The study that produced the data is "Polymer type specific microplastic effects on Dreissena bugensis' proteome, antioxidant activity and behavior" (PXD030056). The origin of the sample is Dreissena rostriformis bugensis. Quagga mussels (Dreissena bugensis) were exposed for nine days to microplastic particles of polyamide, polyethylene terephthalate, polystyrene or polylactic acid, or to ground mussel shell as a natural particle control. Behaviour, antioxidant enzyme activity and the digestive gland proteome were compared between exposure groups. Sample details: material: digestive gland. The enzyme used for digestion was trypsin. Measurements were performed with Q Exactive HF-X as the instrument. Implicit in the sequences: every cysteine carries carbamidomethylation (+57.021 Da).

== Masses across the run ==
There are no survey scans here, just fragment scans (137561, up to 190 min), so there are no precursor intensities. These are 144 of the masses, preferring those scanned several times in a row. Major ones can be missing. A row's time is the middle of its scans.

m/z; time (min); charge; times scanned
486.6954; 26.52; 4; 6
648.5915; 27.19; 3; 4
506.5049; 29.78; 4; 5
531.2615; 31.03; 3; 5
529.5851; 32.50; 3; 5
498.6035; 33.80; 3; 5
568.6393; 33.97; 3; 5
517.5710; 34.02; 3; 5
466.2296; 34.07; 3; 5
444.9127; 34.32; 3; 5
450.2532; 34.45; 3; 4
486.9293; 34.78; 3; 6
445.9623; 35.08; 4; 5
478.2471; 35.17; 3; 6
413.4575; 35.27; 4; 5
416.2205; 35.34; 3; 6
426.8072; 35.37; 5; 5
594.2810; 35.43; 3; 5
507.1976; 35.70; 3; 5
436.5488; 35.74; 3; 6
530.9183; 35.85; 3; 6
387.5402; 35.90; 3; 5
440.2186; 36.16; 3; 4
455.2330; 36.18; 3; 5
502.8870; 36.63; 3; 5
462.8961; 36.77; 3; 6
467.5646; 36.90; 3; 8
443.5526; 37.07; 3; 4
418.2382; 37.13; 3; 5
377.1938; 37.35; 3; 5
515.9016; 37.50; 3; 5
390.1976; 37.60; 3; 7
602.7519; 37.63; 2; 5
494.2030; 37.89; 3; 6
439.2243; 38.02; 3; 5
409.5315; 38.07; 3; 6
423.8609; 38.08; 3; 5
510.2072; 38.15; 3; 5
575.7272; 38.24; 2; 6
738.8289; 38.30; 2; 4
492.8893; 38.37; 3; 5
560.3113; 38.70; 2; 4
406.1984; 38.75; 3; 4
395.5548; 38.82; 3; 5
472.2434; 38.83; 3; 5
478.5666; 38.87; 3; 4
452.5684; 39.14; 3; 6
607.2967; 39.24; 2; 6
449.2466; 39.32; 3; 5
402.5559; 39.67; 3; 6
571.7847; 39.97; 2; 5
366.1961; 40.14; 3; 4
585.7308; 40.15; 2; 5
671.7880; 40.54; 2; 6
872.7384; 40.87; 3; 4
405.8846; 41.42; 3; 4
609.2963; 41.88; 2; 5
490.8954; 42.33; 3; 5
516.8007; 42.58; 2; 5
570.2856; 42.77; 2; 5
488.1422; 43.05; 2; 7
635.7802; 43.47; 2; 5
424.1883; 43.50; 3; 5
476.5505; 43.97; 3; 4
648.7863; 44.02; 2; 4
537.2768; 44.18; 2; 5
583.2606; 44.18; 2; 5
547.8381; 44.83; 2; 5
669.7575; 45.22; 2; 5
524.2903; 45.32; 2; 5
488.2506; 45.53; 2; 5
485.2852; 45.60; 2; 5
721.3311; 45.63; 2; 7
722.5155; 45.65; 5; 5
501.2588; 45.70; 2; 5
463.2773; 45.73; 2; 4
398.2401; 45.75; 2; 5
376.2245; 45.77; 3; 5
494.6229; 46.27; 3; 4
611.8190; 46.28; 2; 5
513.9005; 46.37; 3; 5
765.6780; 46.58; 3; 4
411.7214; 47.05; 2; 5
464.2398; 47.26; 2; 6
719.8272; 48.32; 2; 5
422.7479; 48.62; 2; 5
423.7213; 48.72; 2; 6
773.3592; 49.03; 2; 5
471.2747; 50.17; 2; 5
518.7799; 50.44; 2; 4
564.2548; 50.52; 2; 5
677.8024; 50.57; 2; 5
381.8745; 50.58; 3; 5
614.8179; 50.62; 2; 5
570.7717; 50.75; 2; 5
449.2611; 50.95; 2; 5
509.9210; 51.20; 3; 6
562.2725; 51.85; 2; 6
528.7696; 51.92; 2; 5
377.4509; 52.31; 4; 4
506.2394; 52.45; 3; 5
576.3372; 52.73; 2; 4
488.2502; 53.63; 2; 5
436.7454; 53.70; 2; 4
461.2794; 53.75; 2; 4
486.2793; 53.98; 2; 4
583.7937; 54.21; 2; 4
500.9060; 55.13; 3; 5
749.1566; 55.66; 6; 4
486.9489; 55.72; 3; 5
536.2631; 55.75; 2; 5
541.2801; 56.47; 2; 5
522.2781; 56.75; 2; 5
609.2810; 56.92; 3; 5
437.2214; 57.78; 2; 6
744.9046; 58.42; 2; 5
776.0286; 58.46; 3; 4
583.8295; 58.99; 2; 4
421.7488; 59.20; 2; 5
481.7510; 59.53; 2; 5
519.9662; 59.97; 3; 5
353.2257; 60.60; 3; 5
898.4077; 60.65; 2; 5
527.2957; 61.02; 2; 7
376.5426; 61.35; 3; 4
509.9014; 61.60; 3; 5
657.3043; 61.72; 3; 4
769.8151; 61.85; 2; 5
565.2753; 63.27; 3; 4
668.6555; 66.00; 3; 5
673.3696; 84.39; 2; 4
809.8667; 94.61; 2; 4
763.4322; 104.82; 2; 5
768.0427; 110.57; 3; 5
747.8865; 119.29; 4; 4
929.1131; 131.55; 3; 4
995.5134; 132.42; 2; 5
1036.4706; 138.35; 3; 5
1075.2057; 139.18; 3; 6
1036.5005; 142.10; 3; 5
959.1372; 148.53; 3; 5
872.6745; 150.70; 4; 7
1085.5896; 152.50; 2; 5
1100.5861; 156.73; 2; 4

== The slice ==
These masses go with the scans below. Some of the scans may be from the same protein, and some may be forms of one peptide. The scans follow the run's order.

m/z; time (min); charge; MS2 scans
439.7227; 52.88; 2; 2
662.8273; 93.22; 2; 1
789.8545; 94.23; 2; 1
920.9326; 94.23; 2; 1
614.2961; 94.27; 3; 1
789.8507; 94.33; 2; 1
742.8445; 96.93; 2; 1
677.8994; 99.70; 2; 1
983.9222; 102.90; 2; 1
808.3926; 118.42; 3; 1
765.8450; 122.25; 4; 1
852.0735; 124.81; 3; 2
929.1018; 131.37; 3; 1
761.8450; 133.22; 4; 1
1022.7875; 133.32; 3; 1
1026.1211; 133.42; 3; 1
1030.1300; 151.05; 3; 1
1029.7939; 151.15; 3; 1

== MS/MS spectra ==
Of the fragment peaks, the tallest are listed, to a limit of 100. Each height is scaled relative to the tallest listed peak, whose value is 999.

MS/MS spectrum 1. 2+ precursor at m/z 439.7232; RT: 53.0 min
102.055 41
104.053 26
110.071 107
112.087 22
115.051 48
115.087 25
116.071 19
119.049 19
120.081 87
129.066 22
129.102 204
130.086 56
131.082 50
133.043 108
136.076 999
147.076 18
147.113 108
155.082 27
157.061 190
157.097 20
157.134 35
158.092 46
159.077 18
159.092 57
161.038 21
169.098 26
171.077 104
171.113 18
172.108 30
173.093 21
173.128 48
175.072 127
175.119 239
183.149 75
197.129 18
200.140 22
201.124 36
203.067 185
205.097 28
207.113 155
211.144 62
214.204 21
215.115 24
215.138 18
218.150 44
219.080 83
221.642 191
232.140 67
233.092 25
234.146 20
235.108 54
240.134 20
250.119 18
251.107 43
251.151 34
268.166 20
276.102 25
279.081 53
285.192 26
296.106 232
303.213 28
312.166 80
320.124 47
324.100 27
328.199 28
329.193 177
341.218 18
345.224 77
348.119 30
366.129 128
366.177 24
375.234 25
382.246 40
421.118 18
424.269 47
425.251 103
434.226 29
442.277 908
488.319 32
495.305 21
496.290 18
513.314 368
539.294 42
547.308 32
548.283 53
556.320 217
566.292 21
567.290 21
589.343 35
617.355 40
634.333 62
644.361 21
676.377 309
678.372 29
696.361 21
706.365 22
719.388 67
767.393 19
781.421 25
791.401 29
Possible sequences: {"SDYAPLGR": "99%"}
From: Elongation factor 1-alpha (DPMN_070061, A0A9D3Z4Q3, Dreissena polymorpha)
Labelled peaks:
112.087 → R-NH3 immonium
136.076 → Y immonium
158.092 → y1-NH3
169.098 → int AP
171.113 → int LG
175.072 → a2
175.119 → y1
183.149 → int PL-CO
203.067 → b2
207.113 → int YA-CO
211.144 → int PL
215.115 → y2-NH3
221.642 → y4^2
232.140 → y2
235.108 → int YA
268.166 → int PLG
328.199 → y3-NH3
345.224 → y3
348.119 → b3-H2O
366.129 → b3
424.269 → y4-H2O
425.251 → y4-NH3
442.277 → y4
496.290 → y5-NH3
513.314 → y5
676.377 → y6
791.401 → y7

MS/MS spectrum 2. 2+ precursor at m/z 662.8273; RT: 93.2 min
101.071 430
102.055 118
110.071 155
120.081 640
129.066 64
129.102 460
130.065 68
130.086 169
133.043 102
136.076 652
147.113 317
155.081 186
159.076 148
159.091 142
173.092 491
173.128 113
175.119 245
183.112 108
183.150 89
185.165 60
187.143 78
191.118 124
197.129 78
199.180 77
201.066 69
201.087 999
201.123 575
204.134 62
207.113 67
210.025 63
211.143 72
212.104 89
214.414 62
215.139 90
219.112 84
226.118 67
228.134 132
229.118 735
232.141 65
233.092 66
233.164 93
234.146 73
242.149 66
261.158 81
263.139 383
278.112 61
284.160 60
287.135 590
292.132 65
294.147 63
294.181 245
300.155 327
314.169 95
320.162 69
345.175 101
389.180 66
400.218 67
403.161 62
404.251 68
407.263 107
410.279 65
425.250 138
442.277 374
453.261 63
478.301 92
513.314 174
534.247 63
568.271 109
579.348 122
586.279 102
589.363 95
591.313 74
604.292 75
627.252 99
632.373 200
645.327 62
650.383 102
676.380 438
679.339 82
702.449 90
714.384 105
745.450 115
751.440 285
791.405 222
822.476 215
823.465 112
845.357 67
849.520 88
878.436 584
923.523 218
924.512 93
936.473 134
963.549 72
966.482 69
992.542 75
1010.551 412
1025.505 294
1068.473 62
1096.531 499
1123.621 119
Against scan 1, the neutral mass is about 446.21 Da heavier. The peaks in common include that scan's y1, y2, y4, y5, y6 and y7.
Possible sequences: {"VEAFSDYAPLGR": "99%"}
From: Elongation factor 1-alpha (DPMN_070061, A0A9D3Z4Q3, Dreissena polymorpha)
Labelled peaks:
102.055 → E immonium
120.081 → F immonium
136.076 → Y immonium
175.119 → y1
201.123 → a2
229.118 → b2
232.141 → y2
300.155 → b3
425.250 → y4-NH3
442.277 → y4
513.314 → y5
604.292 → y11-H2O^2
676.380 → y6
791.405 → y7
878.436 → y8
1025.505 → y9

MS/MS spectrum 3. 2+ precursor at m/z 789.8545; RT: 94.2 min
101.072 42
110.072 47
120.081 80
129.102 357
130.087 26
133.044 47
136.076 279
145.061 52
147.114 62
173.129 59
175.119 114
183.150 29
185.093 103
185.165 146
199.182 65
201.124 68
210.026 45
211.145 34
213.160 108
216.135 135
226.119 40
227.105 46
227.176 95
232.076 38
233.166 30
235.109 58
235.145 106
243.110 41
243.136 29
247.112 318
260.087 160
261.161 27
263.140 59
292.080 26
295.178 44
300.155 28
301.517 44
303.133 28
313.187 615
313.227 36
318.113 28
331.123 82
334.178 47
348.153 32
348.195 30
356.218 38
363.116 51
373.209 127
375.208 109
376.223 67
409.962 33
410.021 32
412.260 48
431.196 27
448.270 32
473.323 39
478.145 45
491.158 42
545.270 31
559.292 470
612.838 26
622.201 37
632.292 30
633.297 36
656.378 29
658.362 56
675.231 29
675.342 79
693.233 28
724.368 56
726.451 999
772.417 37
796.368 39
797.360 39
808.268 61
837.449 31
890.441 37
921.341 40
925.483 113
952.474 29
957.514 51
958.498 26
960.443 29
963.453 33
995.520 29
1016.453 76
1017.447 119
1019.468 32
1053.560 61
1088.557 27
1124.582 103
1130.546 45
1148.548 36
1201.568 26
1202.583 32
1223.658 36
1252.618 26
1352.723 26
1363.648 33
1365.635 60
Possible sequences: {"SGDACMADLVPSKPM": "99%"}
From: Elongation factor 1-alpha (DPMN_070061, A0A9D3Z4Q3, Dreissena polymorpha)
Labelled peaks:
133.044 → C(cam) immonium
145.061 → b2
247.112 → y2
260.087 → b3
303.133 → a4
331.123 → b4
375.208 → y3
491.158 → b5
559.292 → y5
622.201 → b6
658.362 → y6
675.231 → b7-H2O
693.233 → b7
808.268 → b8
921.341 → b9
957.514 → y9
1088.557 → y10

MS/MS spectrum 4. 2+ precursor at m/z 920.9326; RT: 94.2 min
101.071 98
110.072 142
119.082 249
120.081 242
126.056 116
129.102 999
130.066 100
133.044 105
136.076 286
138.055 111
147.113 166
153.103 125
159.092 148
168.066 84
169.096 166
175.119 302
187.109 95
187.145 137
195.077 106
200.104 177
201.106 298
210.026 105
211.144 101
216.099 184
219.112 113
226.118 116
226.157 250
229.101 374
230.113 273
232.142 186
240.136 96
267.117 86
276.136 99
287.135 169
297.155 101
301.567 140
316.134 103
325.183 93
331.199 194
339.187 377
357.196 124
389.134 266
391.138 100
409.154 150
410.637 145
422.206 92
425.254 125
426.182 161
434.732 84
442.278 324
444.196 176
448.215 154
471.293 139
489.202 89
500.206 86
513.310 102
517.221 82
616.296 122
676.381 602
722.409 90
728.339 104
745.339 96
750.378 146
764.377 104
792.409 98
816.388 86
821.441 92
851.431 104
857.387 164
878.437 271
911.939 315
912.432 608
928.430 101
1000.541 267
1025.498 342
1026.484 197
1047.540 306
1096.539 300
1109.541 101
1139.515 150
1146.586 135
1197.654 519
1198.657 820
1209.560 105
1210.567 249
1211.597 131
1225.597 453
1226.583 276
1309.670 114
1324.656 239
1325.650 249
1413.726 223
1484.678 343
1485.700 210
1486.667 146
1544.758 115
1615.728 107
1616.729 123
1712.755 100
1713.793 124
Compared with scan 2, the neutral mass is about 516.21 Da heavier. Recurring here: that scan's y1, y2, y4, y5, y6, y8 and y9. Shifted by that mass: scan 2's b2 to 745.339 (b6 here).
Possible sequences: {"KPMCVEAFSDYAPLGR": "90%"}
From: Elongation factor 1-alpha (DPMN_070061, A0A9D3Z4Q3, Dreissena polymorpha)
Labelled peaks:
120.081 → F immonium
133.044 → C(cam) immonium
136.076 → Y immonium
175.119 → y1
226.157 → b2
232.142 → y2
339.187 → b3-H2O
357.196 → b3
389.134 → int PMC
425.254 → y4-NH3
442.278 → y4
500.206 → b4-NH3
513.310 → y5
517.221 → b4
616.296 → b5
676.381 → y6
745.339 → b6
816.388 → b7
878.437 → y8
911.939 → p-H2O^2
912.432 → p-NH3^2
1025.498 → y9
1096.539 → y10
1225.597 → y11
1324.656 → y12
1325.650 → y12 13C
1484.678 → y13
1615.728 → y14
1616.729 → y14 13C
1712.755 → y15

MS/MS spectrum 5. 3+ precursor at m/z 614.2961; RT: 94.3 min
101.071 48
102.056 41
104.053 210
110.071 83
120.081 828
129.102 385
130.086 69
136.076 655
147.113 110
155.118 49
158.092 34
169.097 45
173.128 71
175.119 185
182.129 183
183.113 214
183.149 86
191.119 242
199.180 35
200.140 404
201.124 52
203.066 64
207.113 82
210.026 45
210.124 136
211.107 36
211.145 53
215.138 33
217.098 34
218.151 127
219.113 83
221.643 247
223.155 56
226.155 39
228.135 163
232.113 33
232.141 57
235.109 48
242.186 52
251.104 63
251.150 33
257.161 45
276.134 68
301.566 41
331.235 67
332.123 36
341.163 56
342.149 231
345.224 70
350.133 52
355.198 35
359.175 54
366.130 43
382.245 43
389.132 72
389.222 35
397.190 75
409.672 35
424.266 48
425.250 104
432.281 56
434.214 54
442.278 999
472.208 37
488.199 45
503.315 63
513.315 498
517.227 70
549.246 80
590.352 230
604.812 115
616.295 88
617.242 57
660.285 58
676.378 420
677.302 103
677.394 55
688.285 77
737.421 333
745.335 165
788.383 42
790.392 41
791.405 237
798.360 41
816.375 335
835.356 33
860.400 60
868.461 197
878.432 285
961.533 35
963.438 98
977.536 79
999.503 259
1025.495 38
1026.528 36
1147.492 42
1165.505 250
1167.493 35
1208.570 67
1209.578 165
The same neutral mass as scan 4, in a different charge state and at about the same time. The peaks in common include scan 4's b6, b7, y1, y2, y4, y5, y6 and y8.
Possible sequences: {"KPMCVEAFSDYAPLGR": "99%"}
From: Elongation factor 1-alpha (DPMN_070061, A0A9D3Z4Q3, Dreissena polymorpha)
Labelled peaks:
102.056 → E immonium
104.053 → M immonium
120.081 → F immonium
136.076 → Y immonium
158.092 → y1-NH3
169.097 → int AP
175.119 → y1
183.149 → int PL-CO
191.119 → int AF-CO
203.066 → int SD
207.113 → int FS-CO
211.145 → int PL
217.098 → int FS-H2O
219.113 → int AF
221.643 → y4^2
226.155 → b2
232.141 → y2
235.109 → int FS
257.161 → y5^2
332.123 → int FSD-H2O
345.224 → y3
350.133 → int FSD
366.130 → int SDY
389.132 → int PMC
424.266 → y4-H2O
425.250 → y4-NH3
442.278 → y4
488.199 → int PMCV
513.315 → y5
517.227 → b4
616.295 → b5
617.242 → int PMCVE
676.378 → y6
745.335 → b6
788.383 → a7
791.405 → y7
798.360 → b7-H2O
816.375 → b7
878.432 → y8
963.438 → b8
1147.492 → b10-H2O
1165.505 → b10
1208.570 → y11-NH3

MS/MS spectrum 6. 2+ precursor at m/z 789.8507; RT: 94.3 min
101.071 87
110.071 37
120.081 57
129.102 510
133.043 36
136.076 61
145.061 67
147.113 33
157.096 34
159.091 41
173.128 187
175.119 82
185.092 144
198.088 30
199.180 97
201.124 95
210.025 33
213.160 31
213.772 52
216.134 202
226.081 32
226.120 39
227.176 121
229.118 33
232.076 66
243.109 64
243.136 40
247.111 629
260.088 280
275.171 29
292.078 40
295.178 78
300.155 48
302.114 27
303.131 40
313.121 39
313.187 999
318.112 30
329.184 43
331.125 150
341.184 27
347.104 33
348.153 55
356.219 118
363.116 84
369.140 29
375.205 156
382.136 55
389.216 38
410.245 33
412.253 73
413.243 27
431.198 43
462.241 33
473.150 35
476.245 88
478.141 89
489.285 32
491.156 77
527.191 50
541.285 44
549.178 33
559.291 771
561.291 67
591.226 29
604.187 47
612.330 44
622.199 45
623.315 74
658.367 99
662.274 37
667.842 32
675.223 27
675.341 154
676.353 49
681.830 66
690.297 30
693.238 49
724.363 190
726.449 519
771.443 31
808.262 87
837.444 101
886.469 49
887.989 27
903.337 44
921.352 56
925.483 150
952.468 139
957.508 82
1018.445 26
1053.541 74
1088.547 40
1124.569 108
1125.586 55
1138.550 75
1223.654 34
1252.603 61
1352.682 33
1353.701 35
Same precursor as scan 3 and at about the same time. Recurring here: that scan's b7, b8, b9, y2, y3, y5, y9 and y10.
Possible sequences: {"SGDACMADLVPSKPM": "99%"}
From: Elongation factor 1-alpha (DPMN_070061, A0A9D3Z4Q3, Dreissena polymorpha)
Labelled peaks:
133.043 → C(cam) immonium
145.061 → b2
247.111 → y2
260.088 → b3
295.178 → int PSK-H2O
300.155 → int ADL
303.131 → a4
313.187 → int PSK
318.112 → int MAD
331.125 → b4
347.104 → int DAC
363.116 → int ACM
375.205 → y3
412.253 → int VPSK
431.198 → int MADL
462.241 → y4
473.150 → b5-H2O
478.141 → int DACM
491.156 → b5
541.285 → y5-H2O
559.291 → y5
604.187 → b6-H2O
622.199 → b6
675.223 → b7-H2O
693.238 → b7
771.443 → y7
808.262 → b8
886.469 → y8
903.337 → b9-H2O
921.352 → b9
957.508 → y9
1088.547 → y10

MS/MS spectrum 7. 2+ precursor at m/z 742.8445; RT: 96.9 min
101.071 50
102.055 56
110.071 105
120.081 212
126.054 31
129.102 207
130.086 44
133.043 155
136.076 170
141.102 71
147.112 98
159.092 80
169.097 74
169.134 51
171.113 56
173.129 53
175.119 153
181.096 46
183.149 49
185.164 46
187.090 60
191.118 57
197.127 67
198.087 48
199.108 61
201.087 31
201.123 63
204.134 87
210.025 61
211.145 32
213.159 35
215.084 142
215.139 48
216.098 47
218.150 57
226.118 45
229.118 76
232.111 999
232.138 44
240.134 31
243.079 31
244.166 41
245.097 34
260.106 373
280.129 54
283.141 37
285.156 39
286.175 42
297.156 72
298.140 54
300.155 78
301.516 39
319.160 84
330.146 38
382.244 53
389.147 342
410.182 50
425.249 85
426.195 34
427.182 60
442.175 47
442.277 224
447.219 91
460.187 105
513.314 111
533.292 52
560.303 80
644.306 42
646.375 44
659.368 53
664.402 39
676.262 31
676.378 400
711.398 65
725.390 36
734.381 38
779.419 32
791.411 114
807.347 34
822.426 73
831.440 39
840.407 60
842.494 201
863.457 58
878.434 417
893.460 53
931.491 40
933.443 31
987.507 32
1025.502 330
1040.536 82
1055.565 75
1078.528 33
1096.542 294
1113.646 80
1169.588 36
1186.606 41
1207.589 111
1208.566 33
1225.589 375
Compared with scan 2, the neutral mass is about 160.03 Da heavier. The peaks in common include scan 2's y1, y2, y4, y5, y6, y7, y8 and y9. Moved by the same mass: that scan's b2 to 389.147 (b3 here), b3 to 460.187 (b4 here).
Possible sequences: {"CVEAFSDYAPLGR": "99%"}
From: Elongation factor 1-alpha (DPMN_070061, A0A9D3Z4Q3, Dreissena polymorpha)
Labelled peaks:
102.055 → E immonium
120.081 → F immonium
133.043 → a1
136.076 → Y immonium
141.102 → int AP-CO
169.097 → int AP
171.113 → int LG
175.119 → y1
183.149 → int PL-CO
201.087 → int EA
201.123 → int VE-CO
211.145 → int PL
229.118 → int VE
232.111 → a2
232.138 → y2
260.106 → b2
300.155 → int VEA
389.147 → b3
425.249 → y4-NH3
442.175 → b4-H2O
442.277 → y4
460.187 → b4
513.314 → y5
676.378 → y6
791.411 → y7
878.434 → y8
1025.502 → y9
1078.528 → y10-H2O
1096.542 → y10
1208.566 → y11-NH3
1225.589 → y11

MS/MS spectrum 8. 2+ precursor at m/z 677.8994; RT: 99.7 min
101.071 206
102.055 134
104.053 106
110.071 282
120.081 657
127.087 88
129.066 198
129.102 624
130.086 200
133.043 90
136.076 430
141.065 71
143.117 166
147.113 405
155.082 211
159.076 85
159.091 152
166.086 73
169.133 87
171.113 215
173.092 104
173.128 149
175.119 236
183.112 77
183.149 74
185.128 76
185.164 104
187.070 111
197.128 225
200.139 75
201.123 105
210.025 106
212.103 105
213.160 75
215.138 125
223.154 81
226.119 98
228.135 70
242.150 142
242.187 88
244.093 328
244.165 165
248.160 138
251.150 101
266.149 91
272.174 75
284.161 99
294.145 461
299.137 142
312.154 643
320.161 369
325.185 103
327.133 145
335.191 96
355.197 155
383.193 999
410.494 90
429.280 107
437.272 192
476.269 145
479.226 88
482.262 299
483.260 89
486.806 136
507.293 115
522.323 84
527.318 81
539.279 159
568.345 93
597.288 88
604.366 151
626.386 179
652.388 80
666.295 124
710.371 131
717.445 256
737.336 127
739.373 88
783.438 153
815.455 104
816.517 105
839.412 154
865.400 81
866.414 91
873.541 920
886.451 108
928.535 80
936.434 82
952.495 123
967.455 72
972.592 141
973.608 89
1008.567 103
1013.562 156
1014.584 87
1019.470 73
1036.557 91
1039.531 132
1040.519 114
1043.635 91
Possible sequences: {"[Gln->pyro-Glu]-QTVAVGVIKEVTK": "99%"}
From: Elongation factor 1-alpha (DPMN_070061, A0A9D3Z4Q3, Dreissena polymorpha)
Labelled peaks:
101.071 → Q immonium
102.055 → E immonium
129.102 → y1-H2O
130.086 → y1-NH3
147.113 → y1
228.135 → int AVG
248.160 → y2
284.161 → a3
294.145 → b3-H2O
312.154 → b3
355.197 → a4
383.193 → b4
437.272 → y8^2
476.269 → y4
482.262 → b5
486.806 → y9^2
522.323 → y10^2
539.279 → b6
604.366 → y5
717.445 → y6
816.517 → y7
873.541 → y8
972.592 → y9
1008.567 → b10
1043.635 → y10

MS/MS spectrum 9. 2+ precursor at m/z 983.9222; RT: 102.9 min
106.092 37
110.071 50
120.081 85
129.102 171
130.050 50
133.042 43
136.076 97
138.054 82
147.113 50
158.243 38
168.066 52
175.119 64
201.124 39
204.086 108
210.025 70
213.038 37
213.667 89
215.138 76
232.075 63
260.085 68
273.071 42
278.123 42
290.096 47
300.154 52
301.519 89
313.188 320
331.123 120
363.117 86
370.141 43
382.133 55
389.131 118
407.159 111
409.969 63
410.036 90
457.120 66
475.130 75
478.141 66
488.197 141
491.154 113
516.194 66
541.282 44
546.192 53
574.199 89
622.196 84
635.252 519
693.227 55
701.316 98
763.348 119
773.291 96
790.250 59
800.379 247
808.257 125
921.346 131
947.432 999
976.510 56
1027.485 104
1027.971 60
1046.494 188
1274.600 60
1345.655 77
Compared with scan 3, the neutral mass is about 388.14 Da heavier. Shared peaks include that scan's b3, b4, b5, b6, b7, b8 and b9. Moved by the same mass: scan 3's y2 to 635.252 (y5 here), y3 to 763.348 (y6 here), y5 to 947.432 (y8 here), y6 to 1046.494 (y9 here), y9 to 1345.655 (y12 here).
Possible sequences: {"SGDACMADLVPSKPMCVE": "99%"}
From: Elongation factor 1-alpha (DPMN_070061, A0A9D3Z4Q3, Dreissena polymorpha)
Labelled peaks:
130.050 → y1-H2O
133.042 → C(cam) immonium
232.075 → int AC
260.085 → b3
300.154 → int ADL
313.188 → int PSK
331.123 → b4
363.117 → int ACM
389.131 → int PMC
407.159 → y3
478.141 → int DACM
488.197 → int PMCV
491.154 → b5
541.282 → int PSKPM
622.196 → b6
635.252 → y5
693.227 → b7
763.348 → y6
790.250 → b8-H2O
808.257 → b8
921.346 → b9
947.432 → y8
1046.494 → y9
1274.600 → y11
1345.655 → y12

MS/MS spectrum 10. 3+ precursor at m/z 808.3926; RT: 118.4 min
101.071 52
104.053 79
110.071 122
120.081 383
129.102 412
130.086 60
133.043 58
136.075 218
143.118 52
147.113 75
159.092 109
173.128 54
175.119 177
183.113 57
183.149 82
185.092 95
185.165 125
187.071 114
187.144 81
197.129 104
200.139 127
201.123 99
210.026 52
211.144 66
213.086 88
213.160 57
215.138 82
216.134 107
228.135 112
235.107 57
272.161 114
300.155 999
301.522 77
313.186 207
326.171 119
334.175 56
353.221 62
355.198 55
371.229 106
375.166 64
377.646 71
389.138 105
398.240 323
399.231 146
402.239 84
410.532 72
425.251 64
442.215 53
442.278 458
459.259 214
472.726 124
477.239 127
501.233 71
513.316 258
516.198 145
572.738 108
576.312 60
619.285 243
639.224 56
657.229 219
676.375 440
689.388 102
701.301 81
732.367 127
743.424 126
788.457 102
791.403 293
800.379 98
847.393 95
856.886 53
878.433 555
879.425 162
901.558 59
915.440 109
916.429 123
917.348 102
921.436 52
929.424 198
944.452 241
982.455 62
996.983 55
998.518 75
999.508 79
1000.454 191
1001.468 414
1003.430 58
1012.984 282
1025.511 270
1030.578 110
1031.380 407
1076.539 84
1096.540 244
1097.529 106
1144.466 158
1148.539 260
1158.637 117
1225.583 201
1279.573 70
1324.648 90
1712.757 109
Against scan 5, this peptide measures about 582.29 Da heavier. Recurring here: scan 5's y1, y4, y5, y6, y7 and y8.
Possible sequences: {"ADLVPSKPMCVEAFSDYAPLGR": "99%"}
From: Elongation factor 1-alpha (DPMN_070061, A0A9D3Z4Q3, Dreissena polymorpha)
Labelled peaks:
104.053 → M immonium
120.081 → F immonium
133.043 → C(cam) immonium
136.075 → Y immonium
175.119 → y1
187.071 → b2
272.161 → a3
300.155 → b3
313.186 → int PSK
371.229 → a4
399.231 → b4
425.251 → y4-NH3
442.278 → y4
513.316 → y5
676.375 → y6
791.403 → y7
856.886 → y15^2
878.433 → y8
982.455 → b18-H2O^2
1012.984 → y18^2
1025.511 → y9
1096.540 → y10
1225.583 → y11
1324.648 → y12
1712.757 → y15

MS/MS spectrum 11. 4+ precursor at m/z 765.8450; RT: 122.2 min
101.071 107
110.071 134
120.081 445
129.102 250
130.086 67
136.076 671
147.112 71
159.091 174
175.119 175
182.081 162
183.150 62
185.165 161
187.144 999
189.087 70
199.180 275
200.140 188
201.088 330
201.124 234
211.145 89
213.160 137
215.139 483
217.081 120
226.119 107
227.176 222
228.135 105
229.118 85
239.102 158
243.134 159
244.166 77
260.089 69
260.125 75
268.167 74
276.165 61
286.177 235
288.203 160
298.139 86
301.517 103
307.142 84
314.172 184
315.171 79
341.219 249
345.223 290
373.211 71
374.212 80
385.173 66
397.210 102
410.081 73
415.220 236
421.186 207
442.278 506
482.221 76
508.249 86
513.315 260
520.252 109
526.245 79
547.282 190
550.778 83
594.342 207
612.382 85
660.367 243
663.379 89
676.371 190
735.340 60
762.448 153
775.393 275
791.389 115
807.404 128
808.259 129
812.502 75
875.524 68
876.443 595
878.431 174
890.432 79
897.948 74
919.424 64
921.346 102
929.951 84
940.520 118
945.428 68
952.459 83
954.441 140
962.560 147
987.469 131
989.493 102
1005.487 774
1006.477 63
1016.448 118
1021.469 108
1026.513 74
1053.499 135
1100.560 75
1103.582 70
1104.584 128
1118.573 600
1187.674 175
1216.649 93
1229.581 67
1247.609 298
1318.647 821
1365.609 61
Relative to scan 10, the neutral mass is about 637.19 Da heavier. Recurring here: that scan's y1, y4, y5, y6, y7 and y8.
Possible sequences: {"SGDACMADLVPSKPM[Oxidation]CVEAFSDYAPLGR": "90%"}
From: Elongation factor 1-alpha (DPMN_070061, A0A9D3Z4Q3, Dreissena polymorpha)
Labelled peaks:
120.081 → F immonium
136.076 → Y immonium
175.119 → y1
260.089 → b3
345.223 → y3
442.278 → y4
513.315 → y5
676.371 → y6
791.389 → y7
808.259 → b8
878.431 → y8
921.346 → b9
1365.609 → y24^2

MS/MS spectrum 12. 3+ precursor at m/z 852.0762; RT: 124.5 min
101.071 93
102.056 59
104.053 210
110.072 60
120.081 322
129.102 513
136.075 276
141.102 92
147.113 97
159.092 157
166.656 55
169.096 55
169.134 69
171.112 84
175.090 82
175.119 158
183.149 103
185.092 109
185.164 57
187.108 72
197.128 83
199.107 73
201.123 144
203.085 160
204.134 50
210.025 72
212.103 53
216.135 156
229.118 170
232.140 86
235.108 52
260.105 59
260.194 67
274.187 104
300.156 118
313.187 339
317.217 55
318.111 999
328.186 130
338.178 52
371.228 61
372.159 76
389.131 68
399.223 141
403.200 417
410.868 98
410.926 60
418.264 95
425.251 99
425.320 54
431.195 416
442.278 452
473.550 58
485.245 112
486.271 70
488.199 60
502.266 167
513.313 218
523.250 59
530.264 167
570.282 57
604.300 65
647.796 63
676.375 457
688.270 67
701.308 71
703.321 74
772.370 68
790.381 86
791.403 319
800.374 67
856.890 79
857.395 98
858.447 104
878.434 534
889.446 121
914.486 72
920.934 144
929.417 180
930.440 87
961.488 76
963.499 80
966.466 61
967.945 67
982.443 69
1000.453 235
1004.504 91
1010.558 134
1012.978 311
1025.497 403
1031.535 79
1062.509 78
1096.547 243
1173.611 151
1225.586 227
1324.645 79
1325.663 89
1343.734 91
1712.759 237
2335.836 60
Compared with scan 10, this peptide measures about 131.05 Da heavier. Recurring here: that scan's y8, y9, y10, y11, y12, y15, y15^2 and y18^2. Moved by the same mass: scan 10's b3 to 431.195 (b4 here).
Possible sequences: {"MADLVPSKPMCVEAFSDYAPLGR": "99%"}
From: Elongation factor 1-alpha (DPMN_070061, A0A9D3Z4Q3, Dreissena polymorpha)
Labelled peaks:
102.056 → E immonium
104.053 → M immonium
120.081 → F immonium
136.075 → Y immonium
141.102 → int AP-CO
169.096 → int AP
169.134 → int VP-CO
171.112 → int LG
175.090 → a2
175.119 → y1
185.092 → int PS
197.128 → int VP
201.123 → int DL-CO
203.085 → b2
216.135 → int SK
229.118 → int DL
232.140 → y2
235.108 → int FS
260.105 → int CV
300.156 → int ADL
313.187 → int PSK
318.111 → b3
328.186 → int DLV
389.131 → int PMC
399.223 → int ADLV
403.200 → a4
425.251 → y4-NH3
431.195 → b4
442.278 → y4
488.199 → int PMCV
502.266 → a5
513.313 → y5
530.264 → b5
676.375 → y6
701.308 → int PSKPMC
791.403 → y7
856.890 → y15^2
857.395 → y15^2 13C
878.434 → y8
920.934 → y16^2
1012.978 → y18^2
1025.497 → y9
1062.509 → y19^2
1096.547 → y10
1225.586 → y11
1324.645 → y12
1712.759 → y15

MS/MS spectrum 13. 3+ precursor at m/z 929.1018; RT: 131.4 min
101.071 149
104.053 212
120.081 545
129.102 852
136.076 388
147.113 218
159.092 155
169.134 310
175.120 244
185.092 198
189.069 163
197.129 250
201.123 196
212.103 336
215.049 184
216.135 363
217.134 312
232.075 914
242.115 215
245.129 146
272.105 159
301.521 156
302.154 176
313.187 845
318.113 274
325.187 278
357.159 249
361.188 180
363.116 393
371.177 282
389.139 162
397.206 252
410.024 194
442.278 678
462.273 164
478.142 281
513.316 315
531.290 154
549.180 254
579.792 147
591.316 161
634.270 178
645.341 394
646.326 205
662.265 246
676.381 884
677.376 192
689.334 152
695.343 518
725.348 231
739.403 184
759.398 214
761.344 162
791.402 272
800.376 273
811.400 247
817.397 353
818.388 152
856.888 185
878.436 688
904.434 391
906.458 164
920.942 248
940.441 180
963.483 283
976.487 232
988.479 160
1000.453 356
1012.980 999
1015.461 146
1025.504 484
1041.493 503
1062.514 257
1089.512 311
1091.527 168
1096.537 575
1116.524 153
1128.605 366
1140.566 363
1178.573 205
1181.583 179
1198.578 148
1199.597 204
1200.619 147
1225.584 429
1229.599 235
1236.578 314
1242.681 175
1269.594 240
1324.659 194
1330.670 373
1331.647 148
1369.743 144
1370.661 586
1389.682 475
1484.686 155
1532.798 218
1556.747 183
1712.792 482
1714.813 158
Compared with scan 12, the neutral mass is about 231.08 Da heavier. The peaks in common include that scan's y10, y11, y12, y15, y15^2, y16^2, y18^2 and y19^2. Moved by the same mass: scan 12's b3 to 549.180 (b5 here), b4 to 662.265 (b6 here), b5 to 761.344 (b7 here).
Possible sequences: {"ACMADLVPSKPMCVEAFSDYAPLGR": "99%"}
From: Elongation factor 1-alpha (DPMN_070061, A0A9D3Z4Q3, Dreissena polymorpha)
Labelled peaks:
104.053 → M immonium
120.081 → F immonium
136.076 → Y immonium
175.120 → y1
232.075 → b2
313.187 → int PSK
318.113 → int MAD
363.116 → b3
442.278 → y4
478.142 → int CMAD
513.316 → y5
549.180 → b5
634.270 → a6
662.265 → b6
676.381 → y6
761.344 → b7
791.402 → y7
856.888 → y15^2
878.436 → y8
920.942 → y16^2
1012.980 → y18^2
1025.504 → y9
1062.514 → y19^2
1096.537 → y10
1225.584 → y11
1324.659 → y12
1484.686 → y13
1712.792 → y15

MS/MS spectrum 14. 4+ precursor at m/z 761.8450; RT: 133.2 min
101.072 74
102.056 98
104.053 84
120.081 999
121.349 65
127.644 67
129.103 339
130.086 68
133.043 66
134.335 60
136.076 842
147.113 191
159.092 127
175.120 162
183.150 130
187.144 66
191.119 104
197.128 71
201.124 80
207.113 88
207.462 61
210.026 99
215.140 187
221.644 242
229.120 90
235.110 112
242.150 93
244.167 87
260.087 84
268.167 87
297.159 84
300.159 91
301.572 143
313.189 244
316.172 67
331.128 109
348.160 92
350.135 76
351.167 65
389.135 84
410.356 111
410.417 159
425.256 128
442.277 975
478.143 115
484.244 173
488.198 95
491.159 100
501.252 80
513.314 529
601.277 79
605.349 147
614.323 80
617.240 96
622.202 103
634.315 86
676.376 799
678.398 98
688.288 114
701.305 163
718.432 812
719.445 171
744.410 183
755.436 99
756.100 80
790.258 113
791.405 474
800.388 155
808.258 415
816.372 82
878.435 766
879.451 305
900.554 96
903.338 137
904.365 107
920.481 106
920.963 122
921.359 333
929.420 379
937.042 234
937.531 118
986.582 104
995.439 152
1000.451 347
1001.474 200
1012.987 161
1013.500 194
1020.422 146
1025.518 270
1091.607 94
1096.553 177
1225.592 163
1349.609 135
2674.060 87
Against scan 11, the neutral mass is about 16.00 Da lighter. Shared peaks include scan 11's b8, b9, y1, y4, y5, y6, y7 and y8.
Possible sequences: {"SGDACMADLVPSKPMCVEAFSDYAPLGR": "99%"}
From: Elongation factor 1-alpha (DPMN_070061, A0A9D3Z4Q3, Dreissena polymorpha)
Labelled peaks:
102.056 → E immonium
104.053 → M immonium
120.081 → F immonium
133.043 → C(cam) immonium
136.076 → Y immonium
175.120 → y1
197.128 → int VP
201.124 → int DL-CO
207.113 → int FS-CO
221.644 → y4^2
229.120 → int DL
235.110 → int FS
260.087 → b3
268.167 → int PLG
300.159 → int ADL
313.189 → int PSK
331.128 → b4
348.160 → int EAF
350.135 → int FSD
389.135 → int PMC
425.256 → y4-NH3
442.277 → y4
478.143 → int DACM
491.159 → b5
513.314 → y5
622.202 → b6
676.376 → y6
688.288 → int PMCVEA
790.258 → b8-H2O
791.405 → y7
808.258 → b8
878.435 → y8
903.338 → b9-H2O
920.963 → y16^2
921.359 → b9
1012.987 → y18^2
1020.422 → b10
1025.518 → y9
1096.553 → y10
1225.592 → y11

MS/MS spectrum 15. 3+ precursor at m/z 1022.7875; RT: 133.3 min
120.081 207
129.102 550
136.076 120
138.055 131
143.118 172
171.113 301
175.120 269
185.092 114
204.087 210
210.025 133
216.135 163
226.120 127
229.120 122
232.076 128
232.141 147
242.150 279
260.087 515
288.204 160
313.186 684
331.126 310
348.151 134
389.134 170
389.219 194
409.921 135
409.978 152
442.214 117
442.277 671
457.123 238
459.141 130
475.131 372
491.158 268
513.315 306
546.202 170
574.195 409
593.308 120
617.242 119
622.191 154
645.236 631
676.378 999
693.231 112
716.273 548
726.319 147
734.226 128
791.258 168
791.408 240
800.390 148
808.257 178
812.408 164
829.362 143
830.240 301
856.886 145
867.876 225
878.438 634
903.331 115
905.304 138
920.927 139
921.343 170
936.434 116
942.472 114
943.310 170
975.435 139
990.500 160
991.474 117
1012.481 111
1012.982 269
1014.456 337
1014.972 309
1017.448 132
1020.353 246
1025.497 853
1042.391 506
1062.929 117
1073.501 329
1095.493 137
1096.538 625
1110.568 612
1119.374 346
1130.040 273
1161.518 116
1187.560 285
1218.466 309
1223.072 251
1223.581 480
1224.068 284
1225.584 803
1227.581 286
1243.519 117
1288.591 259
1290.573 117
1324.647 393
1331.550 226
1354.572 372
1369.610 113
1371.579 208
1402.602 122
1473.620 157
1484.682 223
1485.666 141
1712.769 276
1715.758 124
Possible sequences: unidentified

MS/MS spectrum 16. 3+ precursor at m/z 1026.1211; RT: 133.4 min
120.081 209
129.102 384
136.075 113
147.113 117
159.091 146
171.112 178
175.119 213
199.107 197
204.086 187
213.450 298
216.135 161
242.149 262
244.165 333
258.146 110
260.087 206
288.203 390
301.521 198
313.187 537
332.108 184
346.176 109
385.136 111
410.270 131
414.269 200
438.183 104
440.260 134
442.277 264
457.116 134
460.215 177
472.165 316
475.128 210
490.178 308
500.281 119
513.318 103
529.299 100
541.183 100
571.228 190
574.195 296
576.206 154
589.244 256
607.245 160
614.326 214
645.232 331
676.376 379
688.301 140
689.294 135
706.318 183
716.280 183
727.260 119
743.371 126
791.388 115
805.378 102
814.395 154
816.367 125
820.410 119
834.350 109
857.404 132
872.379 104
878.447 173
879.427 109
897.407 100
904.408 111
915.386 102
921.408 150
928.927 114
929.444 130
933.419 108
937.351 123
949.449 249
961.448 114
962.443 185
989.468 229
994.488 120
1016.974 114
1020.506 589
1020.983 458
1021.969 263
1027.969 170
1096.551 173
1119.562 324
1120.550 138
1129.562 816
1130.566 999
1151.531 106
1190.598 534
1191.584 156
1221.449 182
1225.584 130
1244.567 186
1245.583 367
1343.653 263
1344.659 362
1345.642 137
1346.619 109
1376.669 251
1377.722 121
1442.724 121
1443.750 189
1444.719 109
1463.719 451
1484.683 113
Relative to scan 11, the neutral mass is about 15.99 Da heavier. Shared peaks include that scan's b3, y1, y4, y5, y6 and y8. Moved by the same mass: that scan's b9 to 937.351.
Possible sequences: {"SGDACM[Oxidation]ADLVPSKPM[Oxidation]CVEAFSDYAPLGR": "90%"}
From: Elongation factor 1-alpha (DPMN_070061, A0A9D3Z4Q3, Dreissena polymorpha)
Labelled peaks:
120.081 → F immonium
136.075 → Y immonium
175.119 → y1
260.087 → b3
442.277 → y4
513.318 → y5
574.195 → b6-CH4SO
645.232 → b7-CH4SO
676.376 → y6
816.367 → y14^2
878.447 → y8
928.927 → y16^2
937.351 → b9
1020.983 → y18^2
1096.551 → y10
1225.584 → y11
1484.683 → y13

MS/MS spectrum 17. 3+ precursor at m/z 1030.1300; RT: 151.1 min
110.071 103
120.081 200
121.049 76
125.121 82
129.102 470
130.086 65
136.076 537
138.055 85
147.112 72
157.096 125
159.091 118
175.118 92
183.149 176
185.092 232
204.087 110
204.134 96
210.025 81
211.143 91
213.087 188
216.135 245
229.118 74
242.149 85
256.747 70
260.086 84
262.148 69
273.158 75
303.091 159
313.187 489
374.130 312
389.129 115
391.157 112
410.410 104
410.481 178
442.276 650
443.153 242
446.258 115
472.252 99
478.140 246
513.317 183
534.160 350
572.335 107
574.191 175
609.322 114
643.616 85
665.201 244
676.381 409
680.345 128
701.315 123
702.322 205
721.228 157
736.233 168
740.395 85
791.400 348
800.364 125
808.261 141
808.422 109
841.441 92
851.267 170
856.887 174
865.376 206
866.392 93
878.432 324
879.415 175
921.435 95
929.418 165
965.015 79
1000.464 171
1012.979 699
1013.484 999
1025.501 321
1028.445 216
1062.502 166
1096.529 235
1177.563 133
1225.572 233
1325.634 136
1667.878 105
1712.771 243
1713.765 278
Possible sequences: unassigned

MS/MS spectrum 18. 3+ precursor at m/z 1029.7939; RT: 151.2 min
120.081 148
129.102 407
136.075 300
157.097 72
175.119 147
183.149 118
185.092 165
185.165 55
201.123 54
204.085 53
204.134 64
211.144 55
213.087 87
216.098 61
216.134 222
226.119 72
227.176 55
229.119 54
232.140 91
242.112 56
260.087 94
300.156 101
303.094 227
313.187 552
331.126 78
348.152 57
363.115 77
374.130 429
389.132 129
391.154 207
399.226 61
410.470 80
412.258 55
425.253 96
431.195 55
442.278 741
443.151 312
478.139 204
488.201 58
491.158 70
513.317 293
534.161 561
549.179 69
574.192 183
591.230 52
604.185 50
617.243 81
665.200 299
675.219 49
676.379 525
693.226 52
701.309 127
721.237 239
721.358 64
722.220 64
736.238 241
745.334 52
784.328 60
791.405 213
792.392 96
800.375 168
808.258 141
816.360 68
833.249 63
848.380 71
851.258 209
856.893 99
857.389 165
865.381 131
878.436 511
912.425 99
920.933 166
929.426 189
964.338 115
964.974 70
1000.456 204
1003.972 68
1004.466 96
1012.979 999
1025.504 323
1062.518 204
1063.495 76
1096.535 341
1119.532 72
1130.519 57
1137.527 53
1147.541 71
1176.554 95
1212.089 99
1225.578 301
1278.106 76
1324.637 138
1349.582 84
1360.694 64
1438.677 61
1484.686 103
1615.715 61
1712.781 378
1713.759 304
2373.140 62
Against scan 14, the neutral mass is about 43.01 Da heavier. Recurring here: that scan's y5, y6, y7, y8, y9, y10, y11 and y18^2. Moved by the same mass: scan 14's b3 to 303.094, b4 to 374.130, b5 to 534.161, b6 to 665.200, b8 to 851.258.
Possible sequences: {"[Carbamyl]-SGDACMADLVPSKPMCVEAFSDYAPLGR": "90%"}
From: Elongation factor 1-alpha (DPMN_070061, A0A9D3Z4Q3, Dreissena polymorpha)
Labelled peaks:
120.081 → F immonium
136.075 → Y immonium
157.097 → int PS-CO
175.119 → y1
183.149 → int PL-CO
185.092 → int PS
201.123 → int DL-CO
211.144 → int PL
216.134 → int SK
229.119 → int DL
232.140 → y2
300.156 → int ADL
303.094 → b3
313.187 → int PSK
363.115 → int ACM
374.130 → b4
389.132 → int PMC
399.226 → int ADLV
412.258 → int VPSK
425.253 → y4-NH3
431.195 → int MADL
442.278 → y4
478.139 → int DACM
488.201 → int PMCV
513.317 → y5
534.161 → b5
617.243 → int PMCVE
665.200 → b6
676.379 → y6
701.309 → int PSKPMC
736.238 → b7
791.405 → y7
833.249 → b8-H2O
848.380 → y15-NH3^2
851.258 → b8
856.893 → y15^2
857.389 → y15^2 13C
878.436 → y8
912.425 → y16-NH3^2
920.933 → y16^2
964.338 → b9
1003.972 → y18-H2O^2
1004.466 → y18-NH3^2
1012.979 → y18^2
1025.504 → y9
1062.518 → y19^2
1096.535 → y10
1212.089 → y22^2
1225.578 → y11
1324.637 → y12
1484.686 → y13
1615.715 → y14
1712.781 → y15

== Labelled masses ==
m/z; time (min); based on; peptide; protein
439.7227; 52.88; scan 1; SDYAPLGR; Elongation factor 1-alpha (A0A9D3Z4Q3)
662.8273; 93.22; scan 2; VEAFSDYAPLGR; Elongation factor 1-alpha (A0A9D3Z4Q3)
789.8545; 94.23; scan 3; SGDACMADLVPSKPM; Elongation factor 1-alpha (A0A9D3Z4Q3)
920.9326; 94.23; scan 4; KPMCVEAFSDYAPLGR; Elongation factor 1-alpha (A0A9D3Z4Q3)
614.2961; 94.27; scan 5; KPMCVEAFSDYAPLGR; Elongation factor 1-alpha (A0A9D3Z4Q3)
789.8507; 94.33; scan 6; SGDACMADLVPSKPM; Elongation factor 1-alpha (A0A9D3Z4Q3)
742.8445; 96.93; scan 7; CVEAFSDYAPLGR; Elongation factor 1-alpha (A0A9D3Z4Q3)
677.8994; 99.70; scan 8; [Gln->pyro-Glu]-QTVAVGVIKEVTK; Elongation factor 1-alpha (A0A9D3Z4Q3)
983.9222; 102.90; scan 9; SGDACMADLVPSKPMCVE; Elongation factor 1-alpha (A0A9D3Z4Q3)
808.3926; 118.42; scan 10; ADLVPSKPMCVEAFSDYAPLGR; Elongation factor 1-alpha (A0A9D3Z4Q3)
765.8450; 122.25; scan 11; SGDACMADLVPSKPM[Oxidation]CVEAFSDYAPLGR; Elongation factor 1-alpha (A0A9D3Z4Q3)
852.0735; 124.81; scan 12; MADLVPSKPMCVEAFSDYAPLGR; Elongation factor 1-alpha (A0A9D3Z4Q3)
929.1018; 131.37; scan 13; ACMADLVPSKPMCVEAFSDYAPLGR; Elongation factor 1-alpha (A0A9D3Z4Q3)
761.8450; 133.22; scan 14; SGDACMADLVPSKPMCVEAFSDYAPLGR; Elongation factor 1-alpha (A0A9D3Z4Q3)
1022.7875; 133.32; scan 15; unassigned; -
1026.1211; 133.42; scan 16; SGDACM[Oxidation]ADLVPSKPM[Oxidation]CVEAFSDYAPLGR; Elongation factor 1-alpha (A0A9D3Z4Q3)
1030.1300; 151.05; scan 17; unassigned; -
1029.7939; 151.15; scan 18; [Carbamyl]-SGDACMADLVPSKPMCVEAFSDYAPLGR; Elongation factor 1-alpha (A0A9D3Z4Q3)

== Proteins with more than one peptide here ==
- Scans 1, 2, 3, 4, 5, 6, 7, 8, 9, 10, 11, 12, 13, 14, 16 and 18: 11 peptides of Elongation factor 1-alpha (DPMN_070061, A0A9D3Z4Q3, Dreissena polymorpha). These scans cover residues 396-423 and 431-443 of its 459 residues.